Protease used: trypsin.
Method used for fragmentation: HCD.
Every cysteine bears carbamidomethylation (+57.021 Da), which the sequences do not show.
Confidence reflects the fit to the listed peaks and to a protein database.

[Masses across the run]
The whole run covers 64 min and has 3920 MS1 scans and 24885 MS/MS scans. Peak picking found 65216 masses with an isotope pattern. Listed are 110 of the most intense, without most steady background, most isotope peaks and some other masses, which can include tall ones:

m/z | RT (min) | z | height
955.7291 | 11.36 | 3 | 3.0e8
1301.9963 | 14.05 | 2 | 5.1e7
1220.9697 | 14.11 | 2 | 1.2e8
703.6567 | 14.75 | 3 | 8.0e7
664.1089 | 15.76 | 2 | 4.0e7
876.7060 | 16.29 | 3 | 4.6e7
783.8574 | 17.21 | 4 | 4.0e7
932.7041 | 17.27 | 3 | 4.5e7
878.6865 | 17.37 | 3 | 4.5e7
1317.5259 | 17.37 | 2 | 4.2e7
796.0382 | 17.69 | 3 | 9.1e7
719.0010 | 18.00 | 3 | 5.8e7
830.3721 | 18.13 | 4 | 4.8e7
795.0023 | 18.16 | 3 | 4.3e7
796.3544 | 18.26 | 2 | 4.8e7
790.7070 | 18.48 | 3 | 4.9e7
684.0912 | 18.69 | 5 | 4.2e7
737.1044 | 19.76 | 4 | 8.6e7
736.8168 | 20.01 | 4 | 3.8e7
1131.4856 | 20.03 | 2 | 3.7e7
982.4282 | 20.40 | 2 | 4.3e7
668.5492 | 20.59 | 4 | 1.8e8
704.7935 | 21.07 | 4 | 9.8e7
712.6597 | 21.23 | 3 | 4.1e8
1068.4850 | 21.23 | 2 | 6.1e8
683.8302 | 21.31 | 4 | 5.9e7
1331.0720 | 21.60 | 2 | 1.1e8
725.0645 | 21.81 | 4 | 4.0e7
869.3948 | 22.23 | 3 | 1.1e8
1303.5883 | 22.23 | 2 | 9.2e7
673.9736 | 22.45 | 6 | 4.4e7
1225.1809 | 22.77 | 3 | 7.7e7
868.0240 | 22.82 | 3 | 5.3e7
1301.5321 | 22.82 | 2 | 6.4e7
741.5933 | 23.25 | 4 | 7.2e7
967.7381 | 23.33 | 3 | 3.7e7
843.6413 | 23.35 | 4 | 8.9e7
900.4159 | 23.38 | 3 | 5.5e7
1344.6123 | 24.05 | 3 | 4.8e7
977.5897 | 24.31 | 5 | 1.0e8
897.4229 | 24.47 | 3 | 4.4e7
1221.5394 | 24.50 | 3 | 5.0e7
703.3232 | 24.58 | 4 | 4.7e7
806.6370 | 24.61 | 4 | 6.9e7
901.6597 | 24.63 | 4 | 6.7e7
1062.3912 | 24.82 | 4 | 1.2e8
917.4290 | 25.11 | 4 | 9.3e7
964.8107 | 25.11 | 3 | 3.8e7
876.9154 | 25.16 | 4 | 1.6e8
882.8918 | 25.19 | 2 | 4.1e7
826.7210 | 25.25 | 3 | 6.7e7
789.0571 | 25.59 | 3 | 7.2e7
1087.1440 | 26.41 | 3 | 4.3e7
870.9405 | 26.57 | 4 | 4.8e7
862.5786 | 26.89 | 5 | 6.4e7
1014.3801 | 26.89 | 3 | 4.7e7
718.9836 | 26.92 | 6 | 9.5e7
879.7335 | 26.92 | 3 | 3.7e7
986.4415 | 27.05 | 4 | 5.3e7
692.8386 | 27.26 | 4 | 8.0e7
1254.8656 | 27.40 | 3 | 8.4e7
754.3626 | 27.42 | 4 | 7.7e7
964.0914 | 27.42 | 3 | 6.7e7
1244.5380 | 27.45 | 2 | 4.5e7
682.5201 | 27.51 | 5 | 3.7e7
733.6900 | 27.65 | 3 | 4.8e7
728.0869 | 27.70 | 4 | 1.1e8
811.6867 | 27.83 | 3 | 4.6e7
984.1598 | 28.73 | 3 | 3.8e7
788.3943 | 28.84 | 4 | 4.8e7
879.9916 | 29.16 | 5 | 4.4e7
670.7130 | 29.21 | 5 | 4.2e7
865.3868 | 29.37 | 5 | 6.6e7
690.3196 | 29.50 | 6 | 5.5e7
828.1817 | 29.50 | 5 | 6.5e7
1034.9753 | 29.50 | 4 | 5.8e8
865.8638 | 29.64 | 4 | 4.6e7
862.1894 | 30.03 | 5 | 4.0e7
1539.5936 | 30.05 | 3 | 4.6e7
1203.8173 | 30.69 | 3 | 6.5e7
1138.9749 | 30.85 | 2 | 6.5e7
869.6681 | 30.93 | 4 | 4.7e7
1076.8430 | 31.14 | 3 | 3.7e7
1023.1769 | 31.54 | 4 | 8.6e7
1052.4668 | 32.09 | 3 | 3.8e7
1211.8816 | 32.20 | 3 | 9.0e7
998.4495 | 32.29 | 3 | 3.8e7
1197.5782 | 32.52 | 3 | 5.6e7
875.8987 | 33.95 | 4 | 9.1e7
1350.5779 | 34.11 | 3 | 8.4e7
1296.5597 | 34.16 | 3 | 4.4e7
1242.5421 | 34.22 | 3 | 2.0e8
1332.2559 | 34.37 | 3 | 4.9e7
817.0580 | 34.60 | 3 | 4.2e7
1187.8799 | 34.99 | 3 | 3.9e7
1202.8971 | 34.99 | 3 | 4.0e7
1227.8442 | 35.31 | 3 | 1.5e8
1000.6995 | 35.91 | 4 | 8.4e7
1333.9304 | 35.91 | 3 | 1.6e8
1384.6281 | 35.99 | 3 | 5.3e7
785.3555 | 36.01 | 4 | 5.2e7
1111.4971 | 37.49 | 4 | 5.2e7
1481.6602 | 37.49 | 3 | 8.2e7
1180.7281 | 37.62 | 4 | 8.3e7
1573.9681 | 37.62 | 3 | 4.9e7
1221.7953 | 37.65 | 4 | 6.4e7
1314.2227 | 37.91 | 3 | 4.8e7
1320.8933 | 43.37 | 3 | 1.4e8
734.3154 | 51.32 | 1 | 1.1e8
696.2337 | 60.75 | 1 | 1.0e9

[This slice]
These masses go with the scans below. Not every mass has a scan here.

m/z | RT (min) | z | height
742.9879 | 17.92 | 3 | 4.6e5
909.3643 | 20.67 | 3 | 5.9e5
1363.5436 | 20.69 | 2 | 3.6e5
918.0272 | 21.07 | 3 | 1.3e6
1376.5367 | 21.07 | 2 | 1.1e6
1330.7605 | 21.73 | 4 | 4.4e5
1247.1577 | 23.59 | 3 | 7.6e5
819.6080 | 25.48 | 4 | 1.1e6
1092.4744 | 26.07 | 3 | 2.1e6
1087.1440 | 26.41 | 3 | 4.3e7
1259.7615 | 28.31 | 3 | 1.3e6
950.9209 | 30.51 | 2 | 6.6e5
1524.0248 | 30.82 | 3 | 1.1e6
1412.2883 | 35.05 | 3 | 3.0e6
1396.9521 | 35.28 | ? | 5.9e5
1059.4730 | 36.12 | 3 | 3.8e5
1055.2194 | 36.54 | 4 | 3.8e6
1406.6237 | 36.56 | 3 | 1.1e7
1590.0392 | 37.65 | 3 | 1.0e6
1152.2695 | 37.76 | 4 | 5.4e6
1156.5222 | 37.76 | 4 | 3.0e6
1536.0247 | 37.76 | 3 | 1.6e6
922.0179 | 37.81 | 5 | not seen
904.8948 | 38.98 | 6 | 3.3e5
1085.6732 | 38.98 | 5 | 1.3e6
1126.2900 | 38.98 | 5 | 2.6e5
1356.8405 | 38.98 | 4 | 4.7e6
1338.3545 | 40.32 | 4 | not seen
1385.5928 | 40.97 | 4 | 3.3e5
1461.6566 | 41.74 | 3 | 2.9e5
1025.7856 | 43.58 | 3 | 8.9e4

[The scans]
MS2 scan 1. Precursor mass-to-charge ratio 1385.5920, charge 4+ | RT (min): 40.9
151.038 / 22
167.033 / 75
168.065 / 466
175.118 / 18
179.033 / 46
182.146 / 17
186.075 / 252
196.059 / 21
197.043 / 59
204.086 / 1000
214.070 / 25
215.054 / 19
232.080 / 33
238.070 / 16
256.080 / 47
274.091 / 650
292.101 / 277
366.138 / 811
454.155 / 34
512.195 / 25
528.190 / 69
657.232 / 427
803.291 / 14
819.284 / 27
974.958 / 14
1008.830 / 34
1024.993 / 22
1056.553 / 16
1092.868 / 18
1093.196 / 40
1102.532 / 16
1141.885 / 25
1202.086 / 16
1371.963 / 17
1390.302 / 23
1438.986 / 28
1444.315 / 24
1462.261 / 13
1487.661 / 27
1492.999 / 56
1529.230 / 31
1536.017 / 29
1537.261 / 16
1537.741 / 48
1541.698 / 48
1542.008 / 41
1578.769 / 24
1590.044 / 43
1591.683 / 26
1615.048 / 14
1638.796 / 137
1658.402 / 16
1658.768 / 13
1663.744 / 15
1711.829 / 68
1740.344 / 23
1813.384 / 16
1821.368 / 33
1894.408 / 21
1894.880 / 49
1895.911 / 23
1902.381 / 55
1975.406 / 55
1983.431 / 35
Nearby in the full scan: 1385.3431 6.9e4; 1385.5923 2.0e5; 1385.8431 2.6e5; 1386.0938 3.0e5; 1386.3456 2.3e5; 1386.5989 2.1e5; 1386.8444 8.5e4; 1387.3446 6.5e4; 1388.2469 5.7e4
Peptide call: no reliable match

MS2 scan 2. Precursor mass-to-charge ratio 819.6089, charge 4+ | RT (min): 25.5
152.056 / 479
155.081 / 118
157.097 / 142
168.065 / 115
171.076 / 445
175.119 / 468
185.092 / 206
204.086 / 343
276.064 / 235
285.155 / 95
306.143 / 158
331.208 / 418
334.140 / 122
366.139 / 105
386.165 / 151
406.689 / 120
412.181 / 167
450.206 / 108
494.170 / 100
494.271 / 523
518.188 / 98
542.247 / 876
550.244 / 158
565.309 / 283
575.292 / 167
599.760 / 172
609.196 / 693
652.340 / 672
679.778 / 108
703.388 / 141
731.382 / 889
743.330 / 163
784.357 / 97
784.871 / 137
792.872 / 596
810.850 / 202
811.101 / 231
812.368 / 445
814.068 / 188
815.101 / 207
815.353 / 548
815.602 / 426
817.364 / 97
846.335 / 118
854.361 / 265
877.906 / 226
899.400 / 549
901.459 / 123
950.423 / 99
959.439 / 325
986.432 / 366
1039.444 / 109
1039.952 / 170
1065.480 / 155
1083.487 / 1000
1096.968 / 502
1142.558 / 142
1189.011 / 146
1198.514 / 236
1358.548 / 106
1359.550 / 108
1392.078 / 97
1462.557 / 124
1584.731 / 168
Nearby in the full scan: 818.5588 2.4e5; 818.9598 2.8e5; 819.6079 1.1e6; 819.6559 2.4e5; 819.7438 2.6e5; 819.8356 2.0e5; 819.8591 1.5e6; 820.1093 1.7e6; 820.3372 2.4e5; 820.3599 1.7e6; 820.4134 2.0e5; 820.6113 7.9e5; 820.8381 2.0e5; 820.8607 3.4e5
Peptide call: GPP(ox)GHLGVP(ox)GP(ox)QGP(ox)SGQP(ox)GYCDPSSCSAYGVR
ID confidence: toss-up, 60%
Also possible: GP(ox)PGHLGVP(ox)GP(ox)QGP(ox)SGQP(ox)GYCDPSSCSAYGVR, long shot, 10%
Too few site-determining ions to place the modification firmly.
Peaks accounted for, assuming the first:
* 175.119 = y1
* 331.208 = y3
* 494.271 = y4
* 565.309 = y5
* 652.340 = y6
* 812.368 = y7
* 406.689 = y7^2+
* 899.400 = y8
* 450.206 = y8^2+
* 986.432 = y9
* 1083.487 = y10
* 542.247 = y10^2+
* 1198.514 = y11
* 599.760 = y11^2+
* 1358.548 = y12
* 679.778 = y12^2+
* 846.335 = y15^2+
* 155.081 = b2
* 575.292 = b6
* 731.382 = b8
* 901.459 = b10
* 1142.558 = b12
* 1584.731 = b17
* 792.872 = b17^2+
* 877.906 = b19^2+
* 959.439 = b20^2+
* 1039.444 = b21^2+
* 1096.968 = b22^2+
* 1189.011 = b24^2+
* 1065.480 = y10-H2O
* 784.357 = b17-NH3^2+
* 703.388 = a8
* 815.101 = p-H2O^4+
* 815.353 = p-NH3^4+
* 157.097 = int GV
* 171.076 = int P(ox)G
* 185.092 = int PS
* 276.064 = int CD
* 334.140 = int P(ox)GY
* 386.165 = int QGP(ox)S
* 412.181 = int P(ox)GP(ox)Q
* 494.170 = int P(ox)GYC
* 609.196 = int P(ox)GYCD
* 815.602 = p-NH3^4+ 13C
* 1039.952 = b21^2+ 13C
* 1359.550 = y12 13C

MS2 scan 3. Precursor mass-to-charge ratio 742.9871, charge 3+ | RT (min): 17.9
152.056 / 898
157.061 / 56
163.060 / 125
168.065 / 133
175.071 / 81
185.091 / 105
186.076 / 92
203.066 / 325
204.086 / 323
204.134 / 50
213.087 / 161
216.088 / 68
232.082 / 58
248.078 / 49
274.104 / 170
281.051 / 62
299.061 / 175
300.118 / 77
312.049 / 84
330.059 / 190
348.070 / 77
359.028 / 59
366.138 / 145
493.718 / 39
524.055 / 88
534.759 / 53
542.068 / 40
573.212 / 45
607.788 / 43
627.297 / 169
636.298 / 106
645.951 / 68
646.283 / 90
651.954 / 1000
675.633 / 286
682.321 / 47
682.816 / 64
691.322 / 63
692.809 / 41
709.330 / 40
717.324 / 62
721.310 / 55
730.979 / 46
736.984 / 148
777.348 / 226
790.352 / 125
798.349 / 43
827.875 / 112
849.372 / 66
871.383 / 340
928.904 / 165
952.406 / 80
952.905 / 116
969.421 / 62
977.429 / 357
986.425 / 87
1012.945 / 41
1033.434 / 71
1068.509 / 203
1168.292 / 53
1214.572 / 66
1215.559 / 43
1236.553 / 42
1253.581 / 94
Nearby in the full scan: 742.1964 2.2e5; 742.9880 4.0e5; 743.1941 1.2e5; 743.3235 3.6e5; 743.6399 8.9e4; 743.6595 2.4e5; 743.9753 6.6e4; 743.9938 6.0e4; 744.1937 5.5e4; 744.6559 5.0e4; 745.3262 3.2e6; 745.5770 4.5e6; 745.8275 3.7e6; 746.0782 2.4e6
Peptide call: SDAPDSTGDQPGLHQDNSSNGK
ID confidence: near certain, 99%
Peaks accounted for:
* 204.134 = y2
* 721.310 = y7
* 849.372 = y8
* 986.425 = y9
* 493.718 = y9^2+
* 1253.581 = y12
* 627.297 = y12^2+
* 691.322 = y13^2+
* 777.348 = y15^2+
* 827.875 = y16^2+
* 871.383 = y17^2+
* 928.904 = y18^2+
* 977.429 = y19^2+
* 651.954 = y19^3+
* 1012.945 = y20^2+
* 675.633 = y20^3+
* 203.066 = b2
* 274.104 = b3
* 573.212 = b6
* 1236.553 = y12-NH3
* 682.321 = y13-H2O^2+
* 682.816 = y13-NH3^2+
* 175.071 = a2
* 736.984 = p-H2O^3+
* 300.118 = int PDS

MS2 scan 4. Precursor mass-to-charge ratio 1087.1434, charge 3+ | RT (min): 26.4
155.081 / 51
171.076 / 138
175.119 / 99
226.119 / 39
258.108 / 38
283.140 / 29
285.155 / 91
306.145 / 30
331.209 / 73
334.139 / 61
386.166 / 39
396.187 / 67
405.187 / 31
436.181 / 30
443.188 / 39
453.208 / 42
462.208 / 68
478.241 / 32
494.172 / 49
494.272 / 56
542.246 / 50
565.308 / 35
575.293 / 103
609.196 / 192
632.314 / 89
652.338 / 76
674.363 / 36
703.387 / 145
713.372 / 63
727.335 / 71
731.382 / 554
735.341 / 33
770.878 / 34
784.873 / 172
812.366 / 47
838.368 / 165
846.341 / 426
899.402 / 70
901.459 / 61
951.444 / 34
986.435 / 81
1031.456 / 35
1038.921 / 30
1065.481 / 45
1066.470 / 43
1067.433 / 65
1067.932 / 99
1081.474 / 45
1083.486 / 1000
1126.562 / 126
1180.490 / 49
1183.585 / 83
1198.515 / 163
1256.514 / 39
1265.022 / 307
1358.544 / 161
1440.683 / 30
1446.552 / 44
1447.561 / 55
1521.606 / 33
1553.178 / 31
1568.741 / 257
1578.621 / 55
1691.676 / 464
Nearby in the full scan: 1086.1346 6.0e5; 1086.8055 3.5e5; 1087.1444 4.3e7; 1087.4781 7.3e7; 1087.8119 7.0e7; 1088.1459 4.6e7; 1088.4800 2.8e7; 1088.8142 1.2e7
Peptide call: GPP(ox)GHLGVP(ox)GPQGP(ox)SGQP(ox)GYCDPSSCSAYGVR
ID confidence: likely, 70%
Peaks accounted for:
* 175.119 = y1
* 331.209 = y3
* 494.272 = y4
* 565.308 = y5
* 652.338 = y6
* 812.366 = y7
* 899.402 = y8
* 986.435 = y9
* 1083.486 = y10
* 542.246 = y10^2+
* 1198.515 = y11
* 1358.544 = y12
* 1521.606 = y13
* 1578.621 = y14
* 1691.676 = y15
* 846.341 = y15^2+
* 1038.921 = y19^2+
* 1067.433 = y20^2+
* 1265.022 = y24^2+
* 1553.178 = y30^2+
* 155.081 = b2
* 462.208 = b5
* 575.293 = b6
* 632.314 = b7
* 731.382 = b8
* 901.459 = b10
* 1126.562 = b12
* 1183.585 = b13
* 1440.683 = b16
* 1568.741 = b17
* 784.873 = b17^2+
* 951.444 = b20^2+
* 1031.456 = b21^2+
* 1065.481 = y10-H2O
* 1066.470 = y10-NH3
* 1256.514 = y24-NH3^2+
* 713.372 = b8-H2O
* 703.387 = a8
* 1081.474 = p-NH3^3+
* 171.076 = int P(ox)G
* 226.119 = int PQ
* 258.108 = int GP(ox)S
* 283.140 = int GPQ
* 334.139 = int P(ox)GY
* 386.166 = int QGP(ox)S
* 396.187 = int P(ox)GPQ
* 405.187 = int PP(ox)GH
* 453.208 = int P(ox)GPQG
* 478.241 = int P(ox)GHLG
* 494.172 = int P(ox)GYC
* 609.196 = int P(ox)GYCD
* 1067.932 = y20^2+ 13C

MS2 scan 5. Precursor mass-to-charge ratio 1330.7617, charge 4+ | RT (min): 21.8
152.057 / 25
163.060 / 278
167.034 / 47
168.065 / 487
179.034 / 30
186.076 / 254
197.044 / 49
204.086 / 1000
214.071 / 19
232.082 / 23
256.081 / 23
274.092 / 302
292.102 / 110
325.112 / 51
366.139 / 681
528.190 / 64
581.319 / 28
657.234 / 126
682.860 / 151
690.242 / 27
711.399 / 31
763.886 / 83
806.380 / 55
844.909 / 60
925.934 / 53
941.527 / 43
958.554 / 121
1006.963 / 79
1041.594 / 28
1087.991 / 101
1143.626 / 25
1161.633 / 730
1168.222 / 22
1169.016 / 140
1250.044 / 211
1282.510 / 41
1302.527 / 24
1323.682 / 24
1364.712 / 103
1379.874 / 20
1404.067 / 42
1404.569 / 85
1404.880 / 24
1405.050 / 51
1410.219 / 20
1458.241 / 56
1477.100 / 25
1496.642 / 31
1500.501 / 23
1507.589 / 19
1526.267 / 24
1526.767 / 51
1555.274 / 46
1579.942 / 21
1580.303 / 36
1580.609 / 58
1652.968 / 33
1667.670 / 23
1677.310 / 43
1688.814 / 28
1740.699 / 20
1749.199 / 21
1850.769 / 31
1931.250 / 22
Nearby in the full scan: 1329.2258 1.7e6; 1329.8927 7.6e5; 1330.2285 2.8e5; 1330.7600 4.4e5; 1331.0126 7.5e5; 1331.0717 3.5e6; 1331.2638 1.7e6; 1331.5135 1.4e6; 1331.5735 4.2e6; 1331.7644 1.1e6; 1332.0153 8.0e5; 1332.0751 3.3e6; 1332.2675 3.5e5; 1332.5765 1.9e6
Peptide call: unassigned

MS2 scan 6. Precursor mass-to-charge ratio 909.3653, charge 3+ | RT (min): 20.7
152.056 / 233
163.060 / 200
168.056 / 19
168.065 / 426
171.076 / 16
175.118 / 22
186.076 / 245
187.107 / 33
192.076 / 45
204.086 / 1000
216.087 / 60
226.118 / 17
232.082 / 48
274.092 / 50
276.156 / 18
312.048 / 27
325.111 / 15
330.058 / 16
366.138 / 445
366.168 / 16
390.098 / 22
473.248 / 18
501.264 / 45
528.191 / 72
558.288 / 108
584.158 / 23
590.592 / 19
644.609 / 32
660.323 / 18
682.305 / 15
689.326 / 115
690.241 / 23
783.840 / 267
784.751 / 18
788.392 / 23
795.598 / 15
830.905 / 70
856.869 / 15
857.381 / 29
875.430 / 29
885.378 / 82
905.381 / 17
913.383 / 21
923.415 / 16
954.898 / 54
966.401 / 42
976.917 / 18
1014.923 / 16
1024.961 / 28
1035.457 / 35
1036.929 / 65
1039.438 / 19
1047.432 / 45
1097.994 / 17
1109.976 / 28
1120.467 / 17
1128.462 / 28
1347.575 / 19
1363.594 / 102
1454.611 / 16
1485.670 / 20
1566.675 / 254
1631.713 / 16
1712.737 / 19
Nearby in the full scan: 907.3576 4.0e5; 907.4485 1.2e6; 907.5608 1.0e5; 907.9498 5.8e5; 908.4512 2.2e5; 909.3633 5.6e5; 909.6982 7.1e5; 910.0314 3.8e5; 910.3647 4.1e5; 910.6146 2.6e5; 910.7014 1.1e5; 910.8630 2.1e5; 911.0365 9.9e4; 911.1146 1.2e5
Peptide call: DVNCSVMGPQEK carrying about 1362 Da of N-glycan of unsettled composition
ID confidence: very likely, 90%
Peaks accounted for:
* 276.156 = y2
* 501.264 = y4
* 558.288 = y5
* 689.326 = y6
* 788.392 = y7
* 875.430 = y8
* 1035.457 = y9
* 187.107 = a2
* 168.065 = oxonium HexNAc-2H2O
* 186.076 = oxonium HexNAc-H2O
* 204.086 = oxonium HexNAc
* 366.138 = oxonium HexHexNAc
* 528.191 = oxonium Hex2HexNAc
* 590.592 = Y2^3+
* 644.609 = Y3^3+
* 682.305 = Y0^2+
* 783.840 = Y1^2+
* 856.869 = Y1+Fuc^2+
* 885.378 = Y2^2+
* 966.401 = Y3^2+
* 1047.432 = Y4^2+
* 1128.462 = Y5^2+
* 1363.594 = Y0
* 1566.675 = Y1
* 1712.737 = Y1+Fuc
* 226.118 = int PQ

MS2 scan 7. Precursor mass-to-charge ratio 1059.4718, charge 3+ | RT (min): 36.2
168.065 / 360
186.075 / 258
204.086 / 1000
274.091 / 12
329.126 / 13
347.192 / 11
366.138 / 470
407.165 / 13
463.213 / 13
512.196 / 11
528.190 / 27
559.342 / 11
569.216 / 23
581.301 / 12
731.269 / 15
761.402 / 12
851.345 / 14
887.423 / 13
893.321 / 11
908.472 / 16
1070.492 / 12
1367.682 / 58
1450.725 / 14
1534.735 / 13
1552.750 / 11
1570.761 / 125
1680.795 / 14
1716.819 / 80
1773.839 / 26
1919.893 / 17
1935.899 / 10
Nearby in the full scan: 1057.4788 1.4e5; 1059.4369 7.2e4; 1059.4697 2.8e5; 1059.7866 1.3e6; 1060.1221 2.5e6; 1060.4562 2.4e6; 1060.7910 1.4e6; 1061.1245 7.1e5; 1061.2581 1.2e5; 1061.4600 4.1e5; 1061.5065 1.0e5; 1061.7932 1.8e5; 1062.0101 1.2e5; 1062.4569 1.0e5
Peptide call: QQQPVPNSDAVLNCPACMTTLCLDCQR
ID confidence: toss-up, 60%
Peaks accounted for:
* 463.213 = y3
* 851.345 = y6
* 581.301 = b5

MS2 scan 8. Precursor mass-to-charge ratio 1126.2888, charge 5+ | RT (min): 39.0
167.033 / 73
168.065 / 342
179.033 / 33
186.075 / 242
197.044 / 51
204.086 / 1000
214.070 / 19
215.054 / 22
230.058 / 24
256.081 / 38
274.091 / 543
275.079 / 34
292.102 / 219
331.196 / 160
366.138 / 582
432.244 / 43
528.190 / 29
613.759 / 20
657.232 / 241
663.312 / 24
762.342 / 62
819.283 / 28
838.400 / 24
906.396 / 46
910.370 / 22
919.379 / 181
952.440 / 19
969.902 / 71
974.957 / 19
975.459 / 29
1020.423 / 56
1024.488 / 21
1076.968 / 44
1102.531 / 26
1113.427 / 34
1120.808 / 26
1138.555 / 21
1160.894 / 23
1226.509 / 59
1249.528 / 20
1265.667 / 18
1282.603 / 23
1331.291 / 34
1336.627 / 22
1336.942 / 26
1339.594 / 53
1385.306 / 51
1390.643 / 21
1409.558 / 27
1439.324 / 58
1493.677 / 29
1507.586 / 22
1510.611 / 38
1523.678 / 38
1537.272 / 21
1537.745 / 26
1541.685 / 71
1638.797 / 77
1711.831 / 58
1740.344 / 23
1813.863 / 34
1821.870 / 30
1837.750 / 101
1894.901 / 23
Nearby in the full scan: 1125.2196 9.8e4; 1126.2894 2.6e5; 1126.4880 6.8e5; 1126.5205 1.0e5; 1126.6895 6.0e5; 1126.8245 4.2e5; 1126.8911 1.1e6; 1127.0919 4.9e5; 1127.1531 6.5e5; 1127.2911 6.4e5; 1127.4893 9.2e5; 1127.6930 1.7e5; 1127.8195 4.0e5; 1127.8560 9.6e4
Peptide call: not identified

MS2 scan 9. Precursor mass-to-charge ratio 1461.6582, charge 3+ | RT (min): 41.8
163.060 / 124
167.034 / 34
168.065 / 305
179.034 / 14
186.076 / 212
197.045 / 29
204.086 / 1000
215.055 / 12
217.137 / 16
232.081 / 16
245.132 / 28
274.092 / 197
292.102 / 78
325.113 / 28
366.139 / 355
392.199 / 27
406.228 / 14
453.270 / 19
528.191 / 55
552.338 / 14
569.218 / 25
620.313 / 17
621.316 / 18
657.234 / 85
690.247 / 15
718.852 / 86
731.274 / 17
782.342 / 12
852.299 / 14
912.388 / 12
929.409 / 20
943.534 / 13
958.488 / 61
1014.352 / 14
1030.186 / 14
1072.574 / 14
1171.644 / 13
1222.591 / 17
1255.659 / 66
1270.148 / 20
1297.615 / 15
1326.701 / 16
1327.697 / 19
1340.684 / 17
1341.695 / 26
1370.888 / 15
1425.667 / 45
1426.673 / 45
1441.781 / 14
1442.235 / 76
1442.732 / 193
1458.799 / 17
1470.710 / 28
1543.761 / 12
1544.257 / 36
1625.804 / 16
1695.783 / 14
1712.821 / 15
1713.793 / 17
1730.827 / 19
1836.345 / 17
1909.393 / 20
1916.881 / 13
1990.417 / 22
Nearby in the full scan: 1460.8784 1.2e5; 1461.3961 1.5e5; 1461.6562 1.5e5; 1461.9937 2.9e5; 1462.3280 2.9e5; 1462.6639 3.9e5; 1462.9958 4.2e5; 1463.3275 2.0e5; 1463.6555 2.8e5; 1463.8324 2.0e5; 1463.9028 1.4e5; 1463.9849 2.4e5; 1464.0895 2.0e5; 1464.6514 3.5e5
Peptide call: MLFVEPILEVSSLPTTNSTTNSATK plus an N-glycan near 1703 Da; its composition is open
ID confidence: very likely, 90%
Peaks accounted for:
* 406.228 = y4
* 621.316 = y6
* 1222.591 = y12
* 245.132 = b2
* 392.199 = b3
* 620.313 = b5
* 943.534 = b8
* 1072.574 = b9
* 1171.644 = b10
* 1458.799 = b13
* 1327.697 = b12-H2O
* 217.137 = a2
* 168.065 = oxonium HexNAc-2H2O
* 186.076 = oxonium HexNAc-H2O
* 204.086 = oxonium HexNAc
* 366.139 = oxonium HexHexNAc
* 528.191 = oxonium Hex2HexNAc
* 1340.684 = Y0^2+
* 1442.235 = Y1^2+
* 1543.761 = Y2^2+
* 453.270 = int EPIL
* 552.338 = int PILEV
* 1442.732 = Y1^2+ 13C
* 1544.257 = Y2^2+ 13C

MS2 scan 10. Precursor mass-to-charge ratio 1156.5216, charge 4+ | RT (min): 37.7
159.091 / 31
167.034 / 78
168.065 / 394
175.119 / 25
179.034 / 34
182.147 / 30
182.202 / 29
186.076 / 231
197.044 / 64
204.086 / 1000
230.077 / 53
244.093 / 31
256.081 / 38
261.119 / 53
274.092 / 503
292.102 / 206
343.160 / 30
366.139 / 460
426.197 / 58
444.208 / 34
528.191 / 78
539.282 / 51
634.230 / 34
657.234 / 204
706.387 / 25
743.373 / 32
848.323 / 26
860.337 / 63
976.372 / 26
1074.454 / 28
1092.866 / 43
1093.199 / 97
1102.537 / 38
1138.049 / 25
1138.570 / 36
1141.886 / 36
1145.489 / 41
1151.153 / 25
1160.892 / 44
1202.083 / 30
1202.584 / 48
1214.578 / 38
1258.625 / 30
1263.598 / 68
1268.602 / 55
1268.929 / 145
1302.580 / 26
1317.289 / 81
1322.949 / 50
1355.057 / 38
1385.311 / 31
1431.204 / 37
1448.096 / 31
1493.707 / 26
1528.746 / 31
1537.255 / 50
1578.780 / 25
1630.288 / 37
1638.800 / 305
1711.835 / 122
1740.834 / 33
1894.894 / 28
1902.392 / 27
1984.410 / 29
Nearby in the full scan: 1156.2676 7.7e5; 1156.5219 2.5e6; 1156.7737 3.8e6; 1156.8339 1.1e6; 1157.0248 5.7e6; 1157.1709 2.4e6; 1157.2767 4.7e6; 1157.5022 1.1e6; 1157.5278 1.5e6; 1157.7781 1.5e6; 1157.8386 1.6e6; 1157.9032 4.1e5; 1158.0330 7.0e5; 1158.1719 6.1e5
Peptide call: VNGTWLQAGVVSWGEGCAQPNRPGIYTR, glycosylated (about 1550 Da of glycan, composition uncertain)
ID confidence: very likely, 90%
Peaks accounted for:
* 175.119 = y1
* 706.387 = y6
* 1102.537 = y20^2+
* 1138.049 = y21^2+
* 1202.083 = y22^2+
* 1258.625 = y23^2+
* 168.065 = oxonium HexNAc-2H2O
* 186.076 = oxonium HexNAc-H2O
* 204.086 = oxonium HexNAc
* 366.139 = oxonium HexHexNAc
* 528.191 = oxonium Hex2HexNAc
* 1092.866 = Y1^3+
* 1214.578 = Y3^3+
* 1268.602 = Y4^3+
* 1537.255 = Y0^2+
* 1638.800 = Y1^2+
* 1711.835 = Y1+Fuc^2+
* 1902.392 = Y4^2+
* 244.093 = int GEG
* 159.091 = immonium W
* 1093.199 = Y1^3+ 13C
* 1202.584 = y22^2+ 13C
* 1268.929 = Y4^3+ 13C

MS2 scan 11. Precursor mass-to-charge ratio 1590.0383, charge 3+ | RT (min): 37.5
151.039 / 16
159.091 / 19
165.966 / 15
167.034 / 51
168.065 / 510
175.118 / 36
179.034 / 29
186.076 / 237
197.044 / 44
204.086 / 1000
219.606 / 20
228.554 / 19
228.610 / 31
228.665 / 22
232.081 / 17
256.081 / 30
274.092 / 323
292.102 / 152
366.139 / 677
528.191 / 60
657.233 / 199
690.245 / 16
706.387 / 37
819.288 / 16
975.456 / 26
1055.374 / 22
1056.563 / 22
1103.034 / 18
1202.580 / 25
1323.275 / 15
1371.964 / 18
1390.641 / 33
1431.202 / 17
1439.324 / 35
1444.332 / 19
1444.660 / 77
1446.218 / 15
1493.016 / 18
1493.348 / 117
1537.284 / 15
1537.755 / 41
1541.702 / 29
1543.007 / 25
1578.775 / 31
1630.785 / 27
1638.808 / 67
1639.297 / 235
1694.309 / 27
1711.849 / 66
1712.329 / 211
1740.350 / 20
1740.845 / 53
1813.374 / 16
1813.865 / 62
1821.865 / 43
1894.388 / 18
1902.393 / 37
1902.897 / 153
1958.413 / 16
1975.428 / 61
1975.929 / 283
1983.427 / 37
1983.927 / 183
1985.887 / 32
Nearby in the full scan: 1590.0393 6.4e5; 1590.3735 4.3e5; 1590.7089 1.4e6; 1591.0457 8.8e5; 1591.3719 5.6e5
Peptide call: unidentified

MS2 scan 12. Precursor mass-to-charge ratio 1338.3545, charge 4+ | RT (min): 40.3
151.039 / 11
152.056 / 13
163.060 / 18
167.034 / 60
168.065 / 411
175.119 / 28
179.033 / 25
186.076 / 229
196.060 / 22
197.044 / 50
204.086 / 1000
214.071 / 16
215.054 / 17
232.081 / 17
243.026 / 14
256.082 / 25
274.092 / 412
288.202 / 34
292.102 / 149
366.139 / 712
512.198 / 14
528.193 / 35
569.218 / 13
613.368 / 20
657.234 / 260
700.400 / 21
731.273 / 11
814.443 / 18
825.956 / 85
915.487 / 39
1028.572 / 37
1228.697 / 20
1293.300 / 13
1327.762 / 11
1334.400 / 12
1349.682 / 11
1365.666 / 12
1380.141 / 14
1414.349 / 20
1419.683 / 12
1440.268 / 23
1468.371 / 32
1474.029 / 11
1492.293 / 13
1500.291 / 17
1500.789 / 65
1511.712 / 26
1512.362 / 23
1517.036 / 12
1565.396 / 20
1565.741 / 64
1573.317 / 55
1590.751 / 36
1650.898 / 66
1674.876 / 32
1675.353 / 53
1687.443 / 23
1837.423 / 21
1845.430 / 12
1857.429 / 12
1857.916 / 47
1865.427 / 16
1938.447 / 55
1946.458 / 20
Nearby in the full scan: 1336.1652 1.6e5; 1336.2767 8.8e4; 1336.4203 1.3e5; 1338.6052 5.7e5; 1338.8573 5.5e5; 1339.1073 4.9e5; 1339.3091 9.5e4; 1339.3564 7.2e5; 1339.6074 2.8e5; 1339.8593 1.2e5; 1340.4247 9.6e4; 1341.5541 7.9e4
Peptide call: RSN(HexNAc5Hex5Fuc1NeuAc2)YTPITNVPPEVTVLTNSPVELR
ID confidence: very likely, 90%
Peaks accounted for:
* 175.119 = y1
* 288.202 = y2
* 613.368 = y5
* 700.400 = y6
* 814.443 = y7
* 915.487 = y8
* 1028.572 = y9
* 1228.697 = y11
* 1327.762 = y12
* 1650.898 = y15
* 825.956 = y15^2+
* 168.065 = oxonium HexNAc-2H2O
* 186.076 = oxonium HexNAc-H2O
* 204.086 = oxonium HexNAc
* 274.092 = oxonium NeuAc-H2O
* 292.102 = oxonium NeuAc
* 366.139 = oxonium HexHexNAc
* 512.198 = oxonium HexHexNAcFuc
* 528.193 = oxonium Hex2HexNAc
* 657.234 = oxonium HexHexNAcNeuAc
* 1500.291 = Y1^2+
* 1573.317 = Y1+Fuc^2+

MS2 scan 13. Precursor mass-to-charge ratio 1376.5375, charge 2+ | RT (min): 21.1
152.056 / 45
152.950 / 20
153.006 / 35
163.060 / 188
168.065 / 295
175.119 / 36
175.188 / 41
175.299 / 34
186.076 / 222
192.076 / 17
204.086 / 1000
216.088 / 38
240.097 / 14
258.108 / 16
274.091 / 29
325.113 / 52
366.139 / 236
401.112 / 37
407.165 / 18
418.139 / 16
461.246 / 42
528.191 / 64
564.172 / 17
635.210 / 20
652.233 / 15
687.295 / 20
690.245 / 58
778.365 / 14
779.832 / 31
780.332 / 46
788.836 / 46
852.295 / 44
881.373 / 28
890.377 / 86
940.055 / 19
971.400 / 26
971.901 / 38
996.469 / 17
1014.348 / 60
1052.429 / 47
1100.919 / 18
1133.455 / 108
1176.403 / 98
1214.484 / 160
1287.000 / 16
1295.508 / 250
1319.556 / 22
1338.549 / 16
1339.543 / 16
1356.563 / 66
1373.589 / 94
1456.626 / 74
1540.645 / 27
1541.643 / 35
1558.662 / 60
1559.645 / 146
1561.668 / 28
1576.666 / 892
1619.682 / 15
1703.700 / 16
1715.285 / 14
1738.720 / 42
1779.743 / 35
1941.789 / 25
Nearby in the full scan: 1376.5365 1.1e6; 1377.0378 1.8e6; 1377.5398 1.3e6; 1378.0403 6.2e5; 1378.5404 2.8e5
Peptide call: QECYAFNGTQR plus an N-glycan near 1378 Da; its composition is open
ID confidence: very likely, 90%
Peaks accounted for:
* 175.119 = y1
* 461.246 = y4
* 258.108 = b2
* 418.139 = b3
* 652.233 = b5
* 240.097 = b2-H2O
* 401.112 = b3-NH3
* 564.172 = b4-NH3
* 635.210 = b5-NH3
* 168.065 = oxonium HexNAc-2H2O
* 186.076 = oxonium HexNAc-H2O
* 204.086 = oxonium HexNAc
* 366.139 = oxonium HexHexNAc
* 528.191 = oxonium Hex2HexNAc
* 687.295 = Y0^2+
* 788.836 = Y1^2+
* 890.377 = Y2^2+
* 971.400 = Y3^2+
* 1052.429 = Y4^2+
* 1133.455 = Y5^2+
* 1373.589 = Y0
* 1576.666 = Y1
* 1779.743 = Y2
* 1941.789 = Y3
* 971.901 = Y3^2+ 13C

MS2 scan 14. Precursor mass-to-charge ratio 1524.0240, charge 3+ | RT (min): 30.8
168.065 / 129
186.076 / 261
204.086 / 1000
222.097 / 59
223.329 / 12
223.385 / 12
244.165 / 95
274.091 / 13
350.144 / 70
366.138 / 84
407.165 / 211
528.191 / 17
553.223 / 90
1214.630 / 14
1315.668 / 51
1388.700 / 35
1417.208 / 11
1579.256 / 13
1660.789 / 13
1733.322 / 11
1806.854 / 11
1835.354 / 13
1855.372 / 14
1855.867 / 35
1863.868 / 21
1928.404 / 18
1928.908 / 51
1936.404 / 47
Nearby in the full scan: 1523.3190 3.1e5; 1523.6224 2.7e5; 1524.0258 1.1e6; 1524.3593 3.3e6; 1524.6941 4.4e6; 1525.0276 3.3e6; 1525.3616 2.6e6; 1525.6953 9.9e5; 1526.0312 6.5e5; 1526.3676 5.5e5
Peptide call: unknown

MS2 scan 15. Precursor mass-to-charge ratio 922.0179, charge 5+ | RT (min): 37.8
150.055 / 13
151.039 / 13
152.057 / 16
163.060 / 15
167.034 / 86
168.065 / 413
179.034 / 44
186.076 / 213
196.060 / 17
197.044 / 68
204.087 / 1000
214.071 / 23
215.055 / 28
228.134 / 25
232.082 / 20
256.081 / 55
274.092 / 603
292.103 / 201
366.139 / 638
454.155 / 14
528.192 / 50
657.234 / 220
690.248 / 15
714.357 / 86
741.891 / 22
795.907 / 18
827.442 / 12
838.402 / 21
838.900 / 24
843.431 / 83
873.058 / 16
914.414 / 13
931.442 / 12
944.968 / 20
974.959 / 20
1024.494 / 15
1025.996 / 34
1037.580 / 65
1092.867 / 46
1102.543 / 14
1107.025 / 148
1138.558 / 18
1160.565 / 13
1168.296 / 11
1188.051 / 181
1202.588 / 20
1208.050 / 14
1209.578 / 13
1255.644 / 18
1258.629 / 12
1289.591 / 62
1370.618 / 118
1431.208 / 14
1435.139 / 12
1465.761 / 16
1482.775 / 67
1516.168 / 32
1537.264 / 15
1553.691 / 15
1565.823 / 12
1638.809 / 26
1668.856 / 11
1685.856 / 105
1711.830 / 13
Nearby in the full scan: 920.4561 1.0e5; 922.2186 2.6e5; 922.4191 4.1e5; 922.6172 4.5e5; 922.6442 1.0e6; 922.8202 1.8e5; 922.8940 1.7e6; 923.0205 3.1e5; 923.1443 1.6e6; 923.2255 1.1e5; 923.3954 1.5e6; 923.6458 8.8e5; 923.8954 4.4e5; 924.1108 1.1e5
Peptide call: VN(HexNAc3Hex3Fuc1NeuAc1)GTWLQAGVVSWGEGCAQPNRPGIYTR
ID confidence: very likely, 90%
Peaks accounted for:
* 838.402 = y15^2+
* 931.442 = y16^2+
* 974.959 = y17^2+
* 1024.494 = y18^2+
* 1102.543 = y20^2+
* 1258.629 = y23^2+
* 168.065 = oxonium HexNAc-2H2O
* 186.076 = oxonium HexNAc-H2O
* 204.087 = oxonium HexNAc
* 274.092 = oxonium NeuAc-H2O
* 292.103 = oxonium NeuAc
* 366.139 = oxonium HexHexNAc
* 528.192 = oxonium Hex2HexNAc
* 657.234 = oxonium HexHexNAcNeuAc
* 1092.867 = Y1^3+
* 1160.565 = Y2^3+
* 1537.264 = Y0^2+
* 1638.809 = Y1^2+
* 1711.830 = Y1+Fuc^2+
* 228.134 = int AGV
* 838.900 = y15^2+ 13C

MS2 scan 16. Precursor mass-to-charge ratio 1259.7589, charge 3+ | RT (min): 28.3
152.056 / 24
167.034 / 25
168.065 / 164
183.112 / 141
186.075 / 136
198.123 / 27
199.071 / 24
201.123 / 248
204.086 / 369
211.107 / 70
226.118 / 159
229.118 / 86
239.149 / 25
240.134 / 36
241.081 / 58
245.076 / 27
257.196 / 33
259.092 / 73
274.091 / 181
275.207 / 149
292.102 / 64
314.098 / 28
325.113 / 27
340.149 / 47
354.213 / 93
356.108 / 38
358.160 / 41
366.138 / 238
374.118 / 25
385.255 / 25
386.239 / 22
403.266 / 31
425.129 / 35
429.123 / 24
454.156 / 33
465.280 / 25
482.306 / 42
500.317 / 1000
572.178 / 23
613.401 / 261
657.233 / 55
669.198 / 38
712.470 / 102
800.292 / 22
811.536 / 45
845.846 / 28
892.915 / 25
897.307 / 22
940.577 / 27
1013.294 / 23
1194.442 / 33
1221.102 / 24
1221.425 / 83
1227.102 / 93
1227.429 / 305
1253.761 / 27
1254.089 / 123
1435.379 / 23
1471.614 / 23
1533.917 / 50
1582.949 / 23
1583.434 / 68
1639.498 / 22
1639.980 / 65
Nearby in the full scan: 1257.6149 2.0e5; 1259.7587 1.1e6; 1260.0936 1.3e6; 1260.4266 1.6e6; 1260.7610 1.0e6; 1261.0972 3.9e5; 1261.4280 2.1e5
Peptide call: EVEEDS(ph)EDEEM(ox)S(ph)EDEEDDS(ph)S(ph)GEEVVIPQKK
ID confidence: likely, 80%
Peaks accounted for:
* 275.207 = y2
* 403.266 = y3
* 500.317 = y4
* 613.401 = y5
* 712.470 = y6
* 811.536 = y7
* 940.577 = y8
* 845.846 = y14^2+
* 229.118 = b2
* 358.160 = b3
* 1013.294 = b8
* 257.196 = y2-H2O
* 385.255 = y3-H2O
* 386.239 = y3-NH3
* 482.306 = y4-H2O
* 211.107 = b2-H2O
* 340.149 = b3-H2O
* 800.292 = b7-H3PO4
* 201.123 = a2
* 1227.102 = p-H3PO4^3+
* 1253.761 = p-H2O^3+
* 1254.089 = p-NH3^3+
* 198.123 = int PQ-CO
* 226.118 = int PQ
* 241.081 = int EE-H2O
* 245.076 = int ED
* 259.092 = int EE
* 354.213 = int PQK
* 356.108 = int EED-H2O
* 374.118 = int EED
* 1227.429 = p-H3PO4^3+ 13C

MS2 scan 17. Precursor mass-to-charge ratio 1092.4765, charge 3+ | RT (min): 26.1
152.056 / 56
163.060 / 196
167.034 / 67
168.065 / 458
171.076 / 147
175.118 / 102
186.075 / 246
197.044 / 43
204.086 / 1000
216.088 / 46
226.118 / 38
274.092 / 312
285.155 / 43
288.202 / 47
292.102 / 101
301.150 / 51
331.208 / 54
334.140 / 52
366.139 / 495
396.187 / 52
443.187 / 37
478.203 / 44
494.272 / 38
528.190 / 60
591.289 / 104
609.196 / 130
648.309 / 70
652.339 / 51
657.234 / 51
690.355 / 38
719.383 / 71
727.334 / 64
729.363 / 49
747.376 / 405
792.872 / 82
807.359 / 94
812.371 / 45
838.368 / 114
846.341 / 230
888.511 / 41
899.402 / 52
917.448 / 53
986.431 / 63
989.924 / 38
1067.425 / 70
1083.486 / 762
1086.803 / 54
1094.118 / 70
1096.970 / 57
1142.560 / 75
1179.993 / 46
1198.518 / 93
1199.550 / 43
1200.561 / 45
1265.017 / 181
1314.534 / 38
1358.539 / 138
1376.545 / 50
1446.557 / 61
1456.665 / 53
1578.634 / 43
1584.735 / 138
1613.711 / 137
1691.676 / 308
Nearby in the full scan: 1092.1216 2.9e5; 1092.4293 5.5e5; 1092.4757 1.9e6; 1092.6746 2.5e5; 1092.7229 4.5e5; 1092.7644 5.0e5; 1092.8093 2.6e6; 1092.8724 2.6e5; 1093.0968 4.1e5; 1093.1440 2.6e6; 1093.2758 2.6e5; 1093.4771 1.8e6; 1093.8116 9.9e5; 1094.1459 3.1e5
Peptide call: GP(ox)P(ox)GHLGVP(ox)GPQGP(ox)SGQP(ox)GYCDPSSCSAYGVR
ID confidence: likely, 70%
Peaks accounted for:
* 175.118 = y1
* 331.208 = y3
* 494.272 = y4
* 652.339 = y6
* 812.371 = y7
* 899.402 = y8
* 986.431 = y9
* 1083.486 = y10
* 1198.518 = y11
* 1358.539 = y12
* 1578.634 = y14
* 1691.676 = y15
* 846.341 = y15^2+
* 1067.425 = y20^2+
* 1179.993 = y22^2+
* 1265.017 = y24^2+
* 171.076 = b2
* 478.203 = b5
* 591.289 = b6
* 648.309 = b7
* 747.376 = b8
* 917.448 = b10
* 1142.560 = b12
* 1456.665 = b16
* 1584.735 = b17
* 792.872 = b17^2+
* 1096.970 = b22^2+
* 729.363 = b8-H2O
* 719.383 = a8
* 1086.803 = p-NH3^3+
* 226.118 = int PQ
* 334.140 = int P(ox)GY
* 396.187 = int P(ox)GPQ
* 609.196 = int P(ox)GYCD

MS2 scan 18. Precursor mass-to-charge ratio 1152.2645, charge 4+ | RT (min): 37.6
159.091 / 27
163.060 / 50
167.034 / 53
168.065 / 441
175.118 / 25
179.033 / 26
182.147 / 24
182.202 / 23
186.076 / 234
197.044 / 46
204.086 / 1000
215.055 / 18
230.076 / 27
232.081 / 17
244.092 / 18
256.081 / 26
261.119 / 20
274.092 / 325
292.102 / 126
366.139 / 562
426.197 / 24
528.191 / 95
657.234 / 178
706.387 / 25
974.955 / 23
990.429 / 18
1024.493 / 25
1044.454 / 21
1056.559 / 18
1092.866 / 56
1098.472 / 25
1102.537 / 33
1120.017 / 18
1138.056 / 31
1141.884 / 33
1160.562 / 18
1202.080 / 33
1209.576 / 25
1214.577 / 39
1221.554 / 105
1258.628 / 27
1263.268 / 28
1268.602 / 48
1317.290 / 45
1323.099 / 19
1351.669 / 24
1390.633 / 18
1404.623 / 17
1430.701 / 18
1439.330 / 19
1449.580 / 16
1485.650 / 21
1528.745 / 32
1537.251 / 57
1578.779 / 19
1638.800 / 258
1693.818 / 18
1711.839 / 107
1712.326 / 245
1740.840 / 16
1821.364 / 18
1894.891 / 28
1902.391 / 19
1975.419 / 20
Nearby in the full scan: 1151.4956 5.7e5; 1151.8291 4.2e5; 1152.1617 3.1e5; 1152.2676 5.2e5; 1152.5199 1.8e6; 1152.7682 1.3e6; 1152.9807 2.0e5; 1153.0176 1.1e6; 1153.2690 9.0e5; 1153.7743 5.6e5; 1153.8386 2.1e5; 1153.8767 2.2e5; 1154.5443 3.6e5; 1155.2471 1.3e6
Peptide call: VN(HexNAc3Hex3Fuc1NeuAc1)GTWLQAGVVSWGEGCAQPNRPGIYTR
ID confidence: very likely, 90%
Peaks accounted for:
* 175.118 = y1
* 706.387 = y6
* 974.955 = y17^2+
* 1024.493 = y18^2+
* 1102.537 = y20^2+
* 1138.056 = y21^2+
* 1202.080 = y22^2+
* 1258.628 = y23^2+
* 1351.669 = y24^2+
* 1430.701 = y26^2+
* 1056.559 = y9-NH3
* 168.065 = oxonium HexNAc-2H2O
* 186.076 = oxonium HexNAc-H2O
* 204.086 = oxonium HexNAc
* 274.092 = oxonium NeuAc-H2O
* 292.102 = oxonium NeuAc
* 366.139 = oxonium HexHexNAc
* 528.191 = oxonium Hex2HexNAc
* 657.234 = oxonium HexHexNAcNeuAc
* 1092.866 = Y1^3+
* 1160.562 = Y2^3+
* 1214.577 = Y3^3+
* 1268.602 = Y4^3+
* 1537.251 = Y0^2+
* 1638.800 = Y1^2+
* 1711.839 = Y1+Fuc^2+
* 1821.364 = Y3^2+
* 1902.391 = Y4^2+
* 244.092 = int GEG
* 159.091 = immonium W
* 1712.326 = Y1+Fuc^2+ 13C

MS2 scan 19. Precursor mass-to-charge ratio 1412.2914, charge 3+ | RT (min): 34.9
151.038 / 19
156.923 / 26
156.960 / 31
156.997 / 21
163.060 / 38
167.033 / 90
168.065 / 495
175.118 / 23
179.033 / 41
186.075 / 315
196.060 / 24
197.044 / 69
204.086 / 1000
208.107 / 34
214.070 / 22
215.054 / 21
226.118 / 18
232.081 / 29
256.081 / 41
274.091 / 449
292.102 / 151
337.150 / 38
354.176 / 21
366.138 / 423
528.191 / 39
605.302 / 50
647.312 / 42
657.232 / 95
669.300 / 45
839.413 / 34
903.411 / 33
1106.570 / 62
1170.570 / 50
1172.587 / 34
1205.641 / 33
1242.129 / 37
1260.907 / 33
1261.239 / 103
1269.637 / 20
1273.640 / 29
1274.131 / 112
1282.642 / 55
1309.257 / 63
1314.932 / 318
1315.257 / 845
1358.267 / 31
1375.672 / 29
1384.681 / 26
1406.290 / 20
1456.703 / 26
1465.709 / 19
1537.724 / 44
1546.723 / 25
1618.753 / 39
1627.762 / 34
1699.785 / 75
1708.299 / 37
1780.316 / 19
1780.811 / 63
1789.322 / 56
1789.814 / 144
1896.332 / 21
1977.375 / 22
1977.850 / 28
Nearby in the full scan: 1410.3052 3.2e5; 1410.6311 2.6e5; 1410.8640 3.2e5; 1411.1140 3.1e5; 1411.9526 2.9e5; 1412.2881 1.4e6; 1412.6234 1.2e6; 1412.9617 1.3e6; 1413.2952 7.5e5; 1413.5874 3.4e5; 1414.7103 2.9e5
Peptide call: none found

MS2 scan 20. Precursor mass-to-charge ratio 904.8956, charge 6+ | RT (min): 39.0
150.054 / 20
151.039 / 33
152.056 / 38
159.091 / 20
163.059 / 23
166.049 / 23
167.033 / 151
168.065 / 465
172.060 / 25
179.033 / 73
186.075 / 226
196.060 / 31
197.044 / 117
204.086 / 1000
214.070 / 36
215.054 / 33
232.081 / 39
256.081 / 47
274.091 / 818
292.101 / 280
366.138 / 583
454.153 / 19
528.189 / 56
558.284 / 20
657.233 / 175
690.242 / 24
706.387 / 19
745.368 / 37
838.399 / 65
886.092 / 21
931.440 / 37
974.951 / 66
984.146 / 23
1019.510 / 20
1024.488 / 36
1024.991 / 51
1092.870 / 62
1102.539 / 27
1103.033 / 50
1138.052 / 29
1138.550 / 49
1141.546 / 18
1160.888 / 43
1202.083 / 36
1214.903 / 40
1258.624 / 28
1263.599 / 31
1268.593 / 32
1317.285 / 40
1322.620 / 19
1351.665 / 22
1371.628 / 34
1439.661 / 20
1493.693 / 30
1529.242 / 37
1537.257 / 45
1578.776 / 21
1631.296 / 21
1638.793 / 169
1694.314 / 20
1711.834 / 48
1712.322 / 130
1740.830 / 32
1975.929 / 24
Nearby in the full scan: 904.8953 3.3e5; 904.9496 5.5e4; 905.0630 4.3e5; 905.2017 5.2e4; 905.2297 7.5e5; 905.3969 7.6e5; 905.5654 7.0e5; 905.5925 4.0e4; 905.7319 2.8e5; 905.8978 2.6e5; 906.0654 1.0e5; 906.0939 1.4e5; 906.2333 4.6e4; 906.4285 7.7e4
Peptide call: VN(HexNAc4Hex5Fuc1NeuAc2)GTWLQAGVVSWGEGCAQPNRPGIYTR
ID confidence: very likely, 90%
Peaks accounted for:
* 706.387 = y6
* 745.368 = y13^2+
* 838.399 = y15^2+
* 931.440 = y16^2+
* 974.951 = y17^2+
* 1024.488 = y18^2+
* 1102.539 = y20^2+
* 1138.052 = y21^2+
* 1202.083 = y22^2+
* 1258.624 = y23^2+
* 1351.665 = y24^2+
* 168.065 = oxonium HexNAc-2H2O
* 186.075 = oxonium HexNAc-H2O
* 204.086 = oxonium HexNAc
* 274.091 = oxonium NeuAc-H2O
* 292.101 = oxonium NeuAc
* 366.138 = oxonium HexHexNAc
* 528.189 = oxonium Hex2HexNAc
* 657.233 = oxonium HexHexNAcNeuAc
* 1092.870 = Y1^3+
* 1141.546 = Y1+Fuc^3+
* 1268.593 = Y4^3+
* 1322.620 = Y5^3+
* 1537.257 = Y0^2+
* 1638.793 = Y1^2+
* 1711.834 = Y1+Fuc^2+
* 159.091 = immonium W
* 1024.991 = y18^2+ 13C
* 1103.033 = y20^2+ 13C
* 1138.550 = y21^2+ 13C
* 1712.322 = Y1+Fuc^2+ 13C

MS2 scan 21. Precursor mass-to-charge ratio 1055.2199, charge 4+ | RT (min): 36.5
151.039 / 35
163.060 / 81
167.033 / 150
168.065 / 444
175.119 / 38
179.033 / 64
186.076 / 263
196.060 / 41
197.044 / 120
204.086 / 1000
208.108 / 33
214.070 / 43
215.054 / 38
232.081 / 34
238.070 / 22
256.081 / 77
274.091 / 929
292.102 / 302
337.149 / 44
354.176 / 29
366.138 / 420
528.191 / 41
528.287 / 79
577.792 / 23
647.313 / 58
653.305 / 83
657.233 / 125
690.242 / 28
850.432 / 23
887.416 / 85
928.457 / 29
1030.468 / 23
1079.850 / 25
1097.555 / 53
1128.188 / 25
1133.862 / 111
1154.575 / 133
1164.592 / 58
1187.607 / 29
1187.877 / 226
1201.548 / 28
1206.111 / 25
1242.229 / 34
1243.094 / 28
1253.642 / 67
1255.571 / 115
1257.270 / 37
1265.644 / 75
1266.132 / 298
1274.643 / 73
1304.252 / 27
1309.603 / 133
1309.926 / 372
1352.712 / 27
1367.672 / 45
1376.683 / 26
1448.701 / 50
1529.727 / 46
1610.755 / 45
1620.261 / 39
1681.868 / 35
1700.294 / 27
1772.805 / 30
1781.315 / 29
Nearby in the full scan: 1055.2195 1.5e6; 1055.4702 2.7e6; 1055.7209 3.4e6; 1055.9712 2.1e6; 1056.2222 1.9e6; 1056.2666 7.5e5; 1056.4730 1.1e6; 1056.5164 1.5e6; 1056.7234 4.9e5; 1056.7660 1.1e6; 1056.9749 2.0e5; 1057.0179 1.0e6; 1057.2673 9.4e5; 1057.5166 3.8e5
Peptide call: QPQPNVSELVVGPLPHPSYMR, glycosylated (about 1873 Da of glycan, composition uncertain)
ID confidence: very likely, 90%
Peaks accounted for:
* 175.119 = y1
* 653.305 = y5
* 887.416 = y7
* 1097.555 = y9
* 1154.575 = y10
* 577.792 = y10^2+
* 1253.642 = y11
* 1352.712 = y12
* 1681.868 = y15
* 354.176 = b3
* 208.108 = b2-H2O
* 337.149 = b3-NH3
* 647.313 = b6-NH3
* 168.065 = oxonium HexNAc-2H2O
* 186.076 = oxonium HexNAc-H2O
* 204.086 = oxonium HexNAc
* 274.091 = oxonium NeuAc-H2O
* 292.102 = oxonium NeuAc
* 366.138 = oxonium HexHexNAc
* 528.191 = oxonium Hex2HexNAc
* 657.233 = oxonium HexHexNAcNeuAc
* 1079.850 = Y5^3+
* 1274.643 = Y1^2+

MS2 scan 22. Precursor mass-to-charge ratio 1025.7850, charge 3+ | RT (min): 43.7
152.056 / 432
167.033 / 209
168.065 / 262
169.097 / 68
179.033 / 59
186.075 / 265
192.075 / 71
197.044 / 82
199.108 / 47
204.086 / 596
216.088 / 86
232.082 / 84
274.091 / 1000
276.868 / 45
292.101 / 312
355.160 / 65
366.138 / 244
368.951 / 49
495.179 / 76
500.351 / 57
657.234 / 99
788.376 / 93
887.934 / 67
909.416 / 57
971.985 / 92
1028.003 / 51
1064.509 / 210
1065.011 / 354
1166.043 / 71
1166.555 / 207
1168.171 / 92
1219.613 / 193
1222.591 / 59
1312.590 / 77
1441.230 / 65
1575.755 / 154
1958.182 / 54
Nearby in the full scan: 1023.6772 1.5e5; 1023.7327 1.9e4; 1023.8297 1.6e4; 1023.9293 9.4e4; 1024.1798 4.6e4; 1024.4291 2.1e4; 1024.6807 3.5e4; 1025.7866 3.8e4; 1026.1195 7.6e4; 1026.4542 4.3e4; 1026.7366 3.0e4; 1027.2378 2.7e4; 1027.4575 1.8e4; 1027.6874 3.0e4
Peptide call: unassigned

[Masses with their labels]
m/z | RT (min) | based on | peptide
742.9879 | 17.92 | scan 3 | SDAPDSTGDQPGLHQDNSSNGK
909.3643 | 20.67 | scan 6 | DVNCSVMGPQEK with an N-glycan of about 1362 Da, composition not settled
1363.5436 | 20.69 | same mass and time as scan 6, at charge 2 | DVNCSVMGPQEK, glycosylated (about 1362 Da of glycan, composition uncertain)
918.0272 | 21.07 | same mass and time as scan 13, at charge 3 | QECYAFNGTQR plus an N-glycan near 1378 Da; its composition is open
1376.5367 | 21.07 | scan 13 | QECYAFNGTQR carrying about 1378 Da of N-glycan of unsettled composition
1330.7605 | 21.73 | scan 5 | unlabelled
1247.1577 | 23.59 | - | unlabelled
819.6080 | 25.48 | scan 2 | GPP(ox)GHLGVP(ox)GP(ox)QGP(ox)SGQP(ox)GYCDPSSCSAYGVR (uncertain)
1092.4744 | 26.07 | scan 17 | GP(ox)P(ox)GHLGVP(ox)GPQGP(ox)SGQP(ox)GYCDPSSCSAYGVR (uncertain)
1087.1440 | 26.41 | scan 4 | GPP(ox)GHLGVP(ox)GPQGP(ox)SGQP(ox)GYCDPSSCSAYGVR (uncertain)
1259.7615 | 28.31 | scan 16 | EVEEDS(ph)EDEEM(ox)S(ph)EDEEDDS(ph)S(ph)GEEVVIPQKK (uncertain)
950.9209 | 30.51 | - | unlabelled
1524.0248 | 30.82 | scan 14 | unlabelled
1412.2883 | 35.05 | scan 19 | unlabelled
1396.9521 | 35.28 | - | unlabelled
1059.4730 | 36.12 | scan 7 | QQQPVPNSDAVLNCPACMTTLCLDCQR (uncertain)
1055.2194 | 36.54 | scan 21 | QPQPNVSELVVGPLPHPSYMR with an N-glycan of about 1873 Da, composition not settled
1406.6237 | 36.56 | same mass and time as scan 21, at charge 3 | QPQPNVSELVVGPLPHPSYMR with an N-glycan of about 1873 Da, composition not settled
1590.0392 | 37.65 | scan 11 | unlabelled
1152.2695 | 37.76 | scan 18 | VN(HexNAc3Hex3Fuc1NeuAc1)GTWLQAGVVSWGEGCAQPNRPGIYTR
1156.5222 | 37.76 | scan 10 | VNGTWLQAGVVSWGEGCAQPNRPGIYTR carrying about 1550 Da of N-glycan of unsettled composition
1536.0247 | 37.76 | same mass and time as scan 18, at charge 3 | VN(HexNAc3Hex3Fuc1NeuAc1)GTWLQAGVVSWGEGCAQPNRPGIYTR
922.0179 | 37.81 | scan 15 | VN(HexNAc3Hex3Fuc1NeuAc1)GTWLQAGVVSWGEGCAQPNRPGIYTR
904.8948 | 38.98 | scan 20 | VN(HexNAc4Hex5Fuc1NeuAc2)GTWLQAGVVSWGEGCAQPNRPGIYTR
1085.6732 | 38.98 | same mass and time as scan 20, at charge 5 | VN(HexNAc4Hex5Fuc1NeuAc2)GTWLQAGVVSWGEGCAQPNRPGIYTR
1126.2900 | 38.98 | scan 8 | unlabelled
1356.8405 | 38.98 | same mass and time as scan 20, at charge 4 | VN(HexNAc4Hex5Fuc1NeuAc2)GTWLQAGVVSWGEGCAQPNRPGIYTR
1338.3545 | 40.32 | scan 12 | RSN(HexNAc5Hex5Fuc1NeuAc2)YTPITNVPPEVTVLTNSPVELR
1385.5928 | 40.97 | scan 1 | unlabelled
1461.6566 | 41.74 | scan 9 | MLFVEPILEVSSLPTTNSTTNSATK, glycosylated (about 1703 Da of glycan, composition uncertain)
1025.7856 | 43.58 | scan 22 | unlabelled